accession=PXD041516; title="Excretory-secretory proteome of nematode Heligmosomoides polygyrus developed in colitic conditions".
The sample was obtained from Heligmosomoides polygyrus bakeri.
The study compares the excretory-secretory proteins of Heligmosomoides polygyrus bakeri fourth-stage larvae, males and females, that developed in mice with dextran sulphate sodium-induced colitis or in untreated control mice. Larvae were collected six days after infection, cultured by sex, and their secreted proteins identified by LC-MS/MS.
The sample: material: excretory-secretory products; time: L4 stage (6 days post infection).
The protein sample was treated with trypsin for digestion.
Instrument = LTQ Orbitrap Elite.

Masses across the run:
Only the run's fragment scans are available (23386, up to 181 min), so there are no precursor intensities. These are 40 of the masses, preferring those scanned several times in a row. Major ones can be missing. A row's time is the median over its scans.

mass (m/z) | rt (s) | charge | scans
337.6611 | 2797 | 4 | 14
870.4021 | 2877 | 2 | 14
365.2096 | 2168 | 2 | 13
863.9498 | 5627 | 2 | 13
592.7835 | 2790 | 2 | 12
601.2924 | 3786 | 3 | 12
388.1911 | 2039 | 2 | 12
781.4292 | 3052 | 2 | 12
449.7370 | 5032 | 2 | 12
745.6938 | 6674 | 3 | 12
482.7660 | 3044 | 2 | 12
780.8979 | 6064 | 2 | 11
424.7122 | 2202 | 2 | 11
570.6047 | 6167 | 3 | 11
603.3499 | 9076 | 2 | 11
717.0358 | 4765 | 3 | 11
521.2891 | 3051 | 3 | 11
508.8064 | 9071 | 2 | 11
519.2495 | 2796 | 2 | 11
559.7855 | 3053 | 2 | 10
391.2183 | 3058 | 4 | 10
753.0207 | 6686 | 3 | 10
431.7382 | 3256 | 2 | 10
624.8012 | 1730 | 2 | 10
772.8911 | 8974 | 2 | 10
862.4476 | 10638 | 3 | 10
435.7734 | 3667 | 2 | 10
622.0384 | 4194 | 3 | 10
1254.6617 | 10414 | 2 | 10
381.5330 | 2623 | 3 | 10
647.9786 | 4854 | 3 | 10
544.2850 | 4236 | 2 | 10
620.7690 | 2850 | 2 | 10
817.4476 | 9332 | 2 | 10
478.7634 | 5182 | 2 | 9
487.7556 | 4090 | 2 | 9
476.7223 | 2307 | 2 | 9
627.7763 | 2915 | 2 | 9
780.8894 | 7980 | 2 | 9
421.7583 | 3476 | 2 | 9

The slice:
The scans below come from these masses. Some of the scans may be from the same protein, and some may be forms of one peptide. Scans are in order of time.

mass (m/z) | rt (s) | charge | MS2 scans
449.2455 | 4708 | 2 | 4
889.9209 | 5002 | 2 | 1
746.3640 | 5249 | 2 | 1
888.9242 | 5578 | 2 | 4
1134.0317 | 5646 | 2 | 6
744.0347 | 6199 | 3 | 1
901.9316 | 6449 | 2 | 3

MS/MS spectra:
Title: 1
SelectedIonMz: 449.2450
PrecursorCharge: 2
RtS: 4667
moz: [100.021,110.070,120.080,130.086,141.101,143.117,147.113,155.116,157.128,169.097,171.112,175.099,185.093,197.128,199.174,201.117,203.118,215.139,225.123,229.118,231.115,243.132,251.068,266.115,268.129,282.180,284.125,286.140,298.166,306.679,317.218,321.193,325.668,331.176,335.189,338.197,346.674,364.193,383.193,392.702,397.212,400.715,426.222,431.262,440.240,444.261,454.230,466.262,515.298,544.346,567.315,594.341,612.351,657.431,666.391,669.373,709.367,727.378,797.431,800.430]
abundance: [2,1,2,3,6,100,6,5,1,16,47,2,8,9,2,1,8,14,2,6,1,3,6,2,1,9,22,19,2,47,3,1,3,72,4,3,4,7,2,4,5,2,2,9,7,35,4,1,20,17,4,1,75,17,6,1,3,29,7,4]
Labelled peaks: {"y1": 147.113, "y4": 515.298, "y5": 612.351, "y5++": 306.679, "y6": 727.378, "y6++": 364.193, "b2": 171.112, "b3": 286.140, "b4": 383.193, "y1-NH3": 130.086, "y5-H2O": 594.341, "y5-NH3++": 298.166, "y6-H2O": 709.367, "b3-H2O": 268.129, "a2": 143.117, "precursor-H2O++": 440.240, "int. LD": 229.118}
Match: GLDPS(-h2o)LWK, 85% or something else, 15%
Source protein: GLOBIN domain-containing protein (HPBE_LOCUS22110, A0A183GHQ6)

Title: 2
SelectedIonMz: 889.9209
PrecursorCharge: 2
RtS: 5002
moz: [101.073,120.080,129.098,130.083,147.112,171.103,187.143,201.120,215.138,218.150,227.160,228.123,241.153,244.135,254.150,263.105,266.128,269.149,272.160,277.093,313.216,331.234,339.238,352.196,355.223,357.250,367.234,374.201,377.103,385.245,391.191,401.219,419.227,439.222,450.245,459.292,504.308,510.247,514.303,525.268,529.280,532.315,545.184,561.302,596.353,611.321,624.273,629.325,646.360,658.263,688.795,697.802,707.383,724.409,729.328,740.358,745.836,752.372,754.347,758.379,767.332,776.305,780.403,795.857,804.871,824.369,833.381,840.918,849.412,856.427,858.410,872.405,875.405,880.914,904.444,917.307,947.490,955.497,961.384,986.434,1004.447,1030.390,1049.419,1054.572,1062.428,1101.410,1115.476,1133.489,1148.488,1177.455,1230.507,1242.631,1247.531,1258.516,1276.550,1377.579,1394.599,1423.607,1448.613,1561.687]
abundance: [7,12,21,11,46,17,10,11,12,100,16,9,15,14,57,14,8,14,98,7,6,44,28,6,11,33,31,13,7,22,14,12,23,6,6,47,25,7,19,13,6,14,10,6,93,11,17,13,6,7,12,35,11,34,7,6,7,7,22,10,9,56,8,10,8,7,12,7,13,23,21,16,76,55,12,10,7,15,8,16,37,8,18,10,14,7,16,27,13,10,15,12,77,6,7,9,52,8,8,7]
Labelled peaks: {"y1": 147.112, "y2": 218.150, "y3": 331.234, "y4": 459.292, "y5": 596.353, "y6": 724.409, "y7": 875.405, "y8": 1004.447, "y9": 1133.489, "y10": 1247.531, "y10++": 624.273, "y11": 1394.599, "y11++": 697.802, "y12++": 754.347, "y13++": 804.871, "y14++": 833.381, "b3": 272.160, "b4": 385.245, "b5": 532.315, "b6": 646.360, "b8": 904.444, "b12": 1448.613, "b13": 1561.687, "y6-NH3": 707.383, "y8-H2O": 986.434, "y9-H2O": 1115.476, "y10-NH3": 1230.507, "y11-NH3": 1377.579, "y11-H2O++": 688.795, "y12-NH3++": 745.836, "y13-H2O++": 795.857, "y14-H2O++": 824.369, "b3-H2O": 254.150, "b4-H2O": 367.234, "b5-H2O": 514.303, "b6-NH3": 629.325, "b7-NH3": 758.379, "a4": 357.250, "precursor-H2O++": 880.914, "int. TL-CO": 187.143, "int. TL": 215.138, "int. GTLF": 419.227, "int. HQLA": 450.245, "Imm-F": 120.080}
Match: LGTLFNEEC(triox)QHQLAK, 90%
Source protein: GLOBIN domain-containing protein (HPBE_LOCUS22110, A0A183GHQ6)

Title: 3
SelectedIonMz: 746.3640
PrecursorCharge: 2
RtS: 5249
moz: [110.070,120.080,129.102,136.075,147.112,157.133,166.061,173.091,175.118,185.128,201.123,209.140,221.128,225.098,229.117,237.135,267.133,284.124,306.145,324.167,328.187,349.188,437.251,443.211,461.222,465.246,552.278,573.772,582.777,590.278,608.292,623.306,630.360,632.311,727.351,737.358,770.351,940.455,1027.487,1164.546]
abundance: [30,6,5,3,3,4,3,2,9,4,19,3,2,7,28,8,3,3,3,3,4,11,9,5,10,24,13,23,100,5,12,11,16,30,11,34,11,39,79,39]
Labelled peaks: {"y1": 175.118, "y6": 770.351, "y8": 940.455, "y9": 1027.487, "y10": 1164.546, "y10++": 582.777, "y11++": 632.311, "b2": 229.117, "b3": 328.187, "b4": 465.246, "b5": 552.278, "y4-NH3": 461.222, "y10-H2O++": 573.772, "a2": 201.123, "a4": 437.251, "precursor-H2O++": 737.358, "int. VH-CO": 209.140, "int. HS": 225.098, "int. VH": 237.135, "int. VHS": 324.167, "Imm-H": 110.070, "Imm-Y": 136.075}
Match: DIVHSGLEYTMAR, 95%
Source protein: Glutamate dehydrogenase (HPBE_LOCUS9300, A0A183FP08)

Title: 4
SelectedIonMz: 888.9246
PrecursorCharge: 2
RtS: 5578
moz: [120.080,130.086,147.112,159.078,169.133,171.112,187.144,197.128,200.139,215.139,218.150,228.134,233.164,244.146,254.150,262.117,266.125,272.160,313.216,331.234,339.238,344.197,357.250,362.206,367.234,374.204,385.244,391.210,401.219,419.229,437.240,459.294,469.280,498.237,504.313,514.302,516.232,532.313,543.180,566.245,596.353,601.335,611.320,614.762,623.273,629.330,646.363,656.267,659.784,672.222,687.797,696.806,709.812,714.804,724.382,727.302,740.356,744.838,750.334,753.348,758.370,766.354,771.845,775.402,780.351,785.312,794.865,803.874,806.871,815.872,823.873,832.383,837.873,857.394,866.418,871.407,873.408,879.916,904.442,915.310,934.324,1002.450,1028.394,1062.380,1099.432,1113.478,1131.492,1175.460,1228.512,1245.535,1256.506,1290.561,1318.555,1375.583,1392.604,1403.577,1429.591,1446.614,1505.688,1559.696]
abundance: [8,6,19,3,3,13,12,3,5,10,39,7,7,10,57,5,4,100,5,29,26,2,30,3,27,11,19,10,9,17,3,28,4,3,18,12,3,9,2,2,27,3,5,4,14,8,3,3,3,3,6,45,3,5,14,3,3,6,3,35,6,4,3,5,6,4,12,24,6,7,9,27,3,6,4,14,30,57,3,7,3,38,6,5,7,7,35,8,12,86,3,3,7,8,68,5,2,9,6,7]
Relative to scan 2, the neutral mass is about 1.99 Da lighter. Shared peaks include that scan's b4, b5, b8, y1, y2, y3, y4 and y5. Moved by the same mass: that scan's b12 to 1446.614, b13 to 1559.696, y7 to 873.408, y8 to 1002.450, y9 to 1131.492.
Labelled peaks: {"y1": 147.112, "y2": 218.150, "y3": 331.234, "y4": 459.294, "y5": 596.353, "y7": 873.408, "y8": 1002.450, "y9": 1131.492, "y9++": 566.245, "y10": 1245.535, "y10++": 623.273, "y11": 1392.604, "y11++": 696.806, "y12": 1505.688, "y12++": 753.348, "y13++": 803.874, "y14++": 832.383, "b2": 171.112, "b3": 272.160, "b4": 385.244, "b5": 532.313, "b7": 775.402, "b8": 904.442, "b11": 1318.555, "b11++": 659.784, "b12": 1446.614, "b13": 1559.696, "b13++": 780.351, "b14++": 815.872, "y1-NH3": 130.086, "y2-H2O": 200.139, "y9-H2O": 1113.478, "y10-NH3": 1228.512, "y10-NH3++": 614.762, "y11-NH3": 1375.583, "y11-H2O++": 687.797, "y12-NH3++": 744.838, "y13-H2O++": 794.865, "y14-NH3++": 823.873, "b3-H2O": 254.150, "b4-H2O": 367.234, "b5-H2O": 514.302, "b6-NH3": 629.330, "b7-NH3": 758.370, "b12-NH3": 1429.591, "b12-H2O++": 714.804, "b13-NH3++": 771.845, "b14-H2O++": 806.871, "a4": 357.250, "a11": 1290.561, "precursor-H2O++": 879.916, "int. GT": 159.078, "int. TL-CO": 187.144, "int. TL-H2O": 197.128, "int. TL": 215.139, "int. FN": 262.117, "int. QH": 266.125, "int. TLF-H2O": 344.197, "int. TLF": 362.206, "int. GTLF": 419.229, "int. C(mmts)QHQ": 543.180, "Imm-F": 120.080}
Match: LGTLFNEEC(mmts)QHQLAK, 99%
Source protein: GLOBIN domain-containing protein (HPBE_LOCUS22110, A0A183GHQ6)

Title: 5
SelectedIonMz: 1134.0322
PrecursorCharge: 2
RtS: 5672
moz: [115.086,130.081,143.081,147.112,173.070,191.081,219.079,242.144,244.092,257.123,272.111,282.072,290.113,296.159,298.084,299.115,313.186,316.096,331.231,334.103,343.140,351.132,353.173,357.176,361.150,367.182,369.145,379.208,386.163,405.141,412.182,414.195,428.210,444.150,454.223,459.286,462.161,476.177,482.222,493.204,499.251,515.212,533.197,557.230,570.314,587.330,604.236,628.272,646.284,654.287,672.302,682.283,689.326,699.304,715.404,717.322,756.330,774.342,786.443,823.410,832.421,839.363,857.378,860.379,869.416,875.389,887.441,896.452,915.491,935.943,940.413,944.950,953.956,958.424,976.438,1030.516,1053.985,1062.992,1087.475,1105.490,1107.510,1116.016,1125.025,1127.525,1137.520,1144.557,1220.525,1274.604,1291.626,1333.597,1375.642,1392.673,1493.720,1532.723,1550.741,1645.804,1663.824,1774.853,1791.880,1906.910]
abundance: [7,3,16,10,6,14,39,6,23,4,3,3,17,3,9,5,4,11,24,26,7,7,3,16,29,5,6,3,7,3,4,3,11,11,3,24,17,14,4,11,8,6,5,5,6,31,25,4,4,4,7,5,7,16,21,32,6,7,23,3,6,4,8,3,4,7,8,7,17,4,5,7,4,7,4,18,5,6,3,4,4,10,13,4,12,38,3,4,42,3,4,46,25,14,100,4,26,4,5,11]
Labelled peaks: -
Match: none found

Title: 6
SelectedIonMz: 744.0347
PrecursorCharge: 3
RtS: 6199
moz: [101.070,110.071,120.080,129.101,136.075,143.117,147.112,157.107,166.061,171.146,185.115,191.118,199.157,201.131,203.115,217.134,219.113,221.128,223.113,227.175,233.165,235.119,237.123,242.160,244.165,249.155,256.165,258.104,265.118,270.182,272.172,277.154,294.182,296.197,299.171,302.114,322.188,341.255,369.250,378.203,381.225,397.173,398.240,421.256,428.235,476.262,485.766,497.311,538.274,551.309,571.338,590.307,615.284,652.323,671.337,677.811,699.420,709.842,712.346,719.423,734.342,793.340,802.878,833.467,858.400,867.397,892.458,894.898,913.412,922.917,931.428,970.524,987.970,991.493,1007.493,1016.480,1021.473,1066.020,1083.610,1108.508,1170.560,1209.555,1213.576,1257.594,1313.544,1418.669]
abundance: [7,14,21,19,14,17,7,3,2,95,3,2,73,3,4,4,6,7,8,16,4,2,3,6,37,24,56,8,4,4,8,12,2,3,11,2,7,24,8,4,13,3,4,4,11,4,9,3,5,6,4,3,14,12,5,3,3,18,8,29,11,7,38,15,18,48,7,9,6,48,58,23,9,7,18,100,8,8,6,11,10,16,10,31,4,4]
Labelled peaks: {"y1": 147.112, "y2": 244.165, "y3": 381.225, "y3++": 191.118, "y7": 719.423, "y8": 833.467, "y9": 970.524, "y9++": 485.766, "y10": 1083.610, "y12++": 652.323, "y13": 1418.669, "y13++": 709.842, "y14++": 802.878, "y15++": 867.397, "y16++": 931.428, "y17++": 987.970, "y18++": 1016.480, "y19++": 1066.020, "b3": 256.165, "b4": 369.250, "b5": 497.311, "y1-H2O": 129.101, "y15-H2O++": 858.400, "y16-NH3++": 922.917, "a2": 171.146, "a4": 341.255, "int. HP": 235.119, "int. VGI": 270.182, "int. GIQ": 299.171, "int. WD": 302.114, "int. AIH": 322.188, "int. VGIQ": 398.240, "int. PAGIH": 476.262, "Imm-Q": 101.070, "Imm-H": 110.071}
Match: VVGIQEWDC(mmts)AIHNPAGIHPK, 99%
Source protein: Glutamate dehydrogenase (HPBE_LOCUS9300, A0A183FP08)

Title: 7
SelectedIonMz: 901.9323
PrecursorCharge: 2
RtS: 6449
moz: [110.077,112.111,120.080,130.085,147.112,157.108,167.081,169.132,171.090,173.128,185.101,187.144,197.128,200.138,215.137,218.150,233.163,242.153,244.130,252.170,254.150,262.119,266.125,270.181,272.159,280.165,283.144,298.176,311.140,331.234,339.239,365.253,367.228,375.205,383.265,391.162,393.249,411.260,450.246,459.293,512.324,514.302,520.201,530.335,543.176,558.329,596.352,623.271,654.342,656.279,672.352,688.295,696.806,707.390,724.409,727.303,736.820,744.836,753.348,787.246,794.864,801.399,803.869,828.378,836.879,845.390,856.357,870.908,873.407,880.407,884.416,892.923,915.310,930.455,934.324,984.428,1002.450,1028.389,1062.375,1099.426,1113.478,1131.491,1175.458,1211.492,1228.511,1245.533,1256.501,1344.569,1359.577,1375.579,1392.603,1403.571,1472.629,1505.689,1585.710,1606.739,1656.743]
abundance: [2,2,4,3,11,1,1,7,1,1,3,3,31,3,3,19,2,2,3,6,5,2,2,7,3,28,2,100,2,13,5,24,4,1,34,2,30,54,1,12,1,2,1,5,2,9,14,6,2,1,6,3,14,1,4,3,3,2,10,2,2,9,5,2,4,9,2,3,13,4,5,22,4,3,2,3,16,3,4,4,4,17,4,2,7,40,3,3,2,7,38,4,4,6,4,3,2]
Against scan 4, the neutral mass is about 26.02 Da heavier. The peaks in common include that scan's y9, y10, y10++, y11, y11++, y12, y12++ and y13++. Shifted by that mass: scan 4's b2 to 197.128, b3 to 298.176, b4 to 411.260, b5 to 558.329, b8 to 930.455.
Labelled peaks: {"y1": 147.112, "y2": 218.150, "y3": 331.234, "y4": 459.293, "y5": 596.352, "y6": 724.409, "y7": 873.407, "y8": 1002.450, "y9": 1131.491, "y10": 1245.533, "y10++": 623.271, "y11": 1392.603, "y11++": 696.806, "y12": 1505.689, "y12++": 753.348, "y13": 1606.739, "y13++": 803.869, "b2": 197.128, "b3": 298.176, "b4": 411.260, "b5": 558.329, "b8": 930.455, "b11": 1344.569, "b12": 1472.629, "b12++": 736.820, "b13": 1585.710, "b14": 1656.743, "y1-NH3": 130.085, "y2-H2O": 200.138, "y6-NH3": 707.390, "y9-H2O": 1113.478, "y10-NH3": 1228.511, "y11-NH3": 1375.579, "y11-NH3++": 688.295, "y12-NH3++": 744.836, "y13-H2O++": 794.864, "b3-H2O": 280.165, "b4-H2O": 393.249, "a1": 112.111, "a2": 169.132, "a3": 270.181, "a4": 383.265, "a5": 530.335, "precursor-H2O++": 892.923, "int. GTL-H2O": 254.150, "int. FN": 262.119, "int. QH": 266.125, "int. GTL": 272.159, "int. LFN": 375.205, "int. FNE": 391.162, "int. HQLA": 450.246, "int. FNEE": 520.201, "int. C(mmts)QHQ": 543.176, "Imm-F": 120.080}
Match: (+26)-LGTLFNEEC(mmts)QHQLAK, 65% or something else, 35%
Source protein: GLOBIN domain-containing protein (HPBE_LOCUS22110, A0A183GHQ6), if the peptide is right

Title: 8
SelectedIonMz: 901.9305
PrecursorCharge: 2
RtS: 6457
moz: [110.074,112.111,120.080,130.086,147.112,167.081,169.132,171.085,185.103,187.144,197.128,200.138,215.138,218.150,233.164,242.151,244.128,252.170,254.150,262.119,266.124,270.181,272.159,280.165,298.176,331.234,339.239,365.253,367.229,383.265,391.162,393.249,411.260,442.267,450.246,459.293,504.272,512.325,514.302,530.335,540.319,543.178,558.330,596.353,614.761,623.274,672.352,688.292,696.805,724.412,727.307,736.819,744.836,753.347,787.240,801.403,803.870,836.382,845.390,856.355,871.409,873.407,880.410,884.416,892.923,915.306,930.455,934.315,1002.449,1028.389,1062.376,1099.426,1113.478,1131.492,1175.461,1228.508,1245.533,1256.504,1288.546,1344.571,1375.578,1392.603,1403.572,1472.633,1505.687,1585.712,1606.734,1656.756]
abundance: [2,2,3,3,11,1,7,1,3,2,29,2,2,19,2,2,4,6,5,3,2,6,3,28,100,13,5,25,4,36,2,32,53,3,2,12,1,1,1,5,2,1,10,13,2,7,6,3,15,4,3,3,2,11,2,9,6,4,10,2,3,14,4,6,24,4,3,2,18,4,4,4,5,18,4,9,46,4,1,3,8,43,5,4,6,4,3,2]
Labelled peaks: {"y1": 147.112, "y2": 218.150, "y3": 331.234, "y4": 459.293, "y5": 596.353, "y6": 724.412, "y7": 873.407, "y8": 1002.449, "y9": 1131.492, "y10": 1245.533, "y10++": 623.274, "y11": 1392.603, "y11++": 696.805, "y12": 1505.687, "y12++": 753.347, "y13": 1606.734, "y13++": 803.870, "b2": 197.128, "b3": 298.176, "b4": 411.260, "b5": 558.330, "b8": 930.455, "b11": 1344.571, "b12": 1472.633, "b12++": 736.819, "b13": 1585.712, "b14": 1656.756, "y1-NH3": 130.086, "y2-H2O": 200.138, "y4-NH3": 442.267, "y9-H2O": 1113.478, "y10-NH3": 1228.508, "y10-NH3++": 614.761, "y11-NH3": 1375.578, "y11-NH3++": 688.292, "y12-NH3++": 744.836, "b3-H2O": 280.165, "b4-H2O": 393.249, "b5-H2O": 540.319, "a1": 112.111, "a2": 169.132, "a3": 270.181, "a4": 383.265, "a5": 530.335, "precursor-H2O++": 892.923, "int. TL-CO": 187.144, "int. TL": 215.138, "int. QL": 242.151, "int. GTL-H2O": 254.150, "int. FN": 262.119, "int. QH": 266.124, "int. GTL": 272.159, "int. FNE": 391.162, "int. HQLA": 450.246, "int. C(mmts)QHQ": 543.178, "Imm-F": 120.080}
Match: (+26)-LGTLFNEEC(mmts)QHQLAK, 45% or something else, 55%
Source protein: GLOBIN domain-containing protein (HPBE_LOCUS22110, A0A183GHQ6), if the peptide is right

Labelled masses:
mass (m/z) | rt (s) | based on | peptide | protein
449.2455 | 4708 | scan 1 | GLDPS(-h2o)LWK | GLOBIN domain-containing protein (A0A183GHQ6)
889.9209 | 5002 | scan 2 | LGTLFNEEC(triox)QHQLAK | GLOBIN domain-containing protein (A0A183GHQ6)
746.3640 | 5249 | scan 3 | DIVHSGLEYTMAR | Glutamate dehydrogenase (A0A183FP08)
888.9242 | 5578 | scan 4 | LGTLFNEEC(mmts)QHQLAK | GLOBIN domain-containing protein (A0A183GHQ6)
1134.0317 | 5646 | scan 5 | no label | -
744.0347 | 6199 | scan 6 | VVGIQEWDC(mmts)AIHNPAGIHPK | Glutamate dehydrogenase (A0A183FP08)
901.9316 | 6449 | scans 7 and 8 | (+26)-LGTLFNEEC(mmts)QHQLAK (uncertain) | GLOBIN domain-containing protein (A0A183GHQ6), if the peptide is right

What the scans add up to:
- Scans 1, 2 and 4: 2 peptides of GLOBIN domain-containing protein (HPBE_LOCUS22110, A0A183GHQ6). These scans cover residues 99-106 and 133-147 of its 153 residues. Scans 7 and 8 may belong here too.
- Scans 3 and 6: 2 peptides of Glutamate dehydrogenase (HPBE_LOCUS9300, A0A183FP08). These scans cover residues 306-325 and 483-495 of its 537 residues.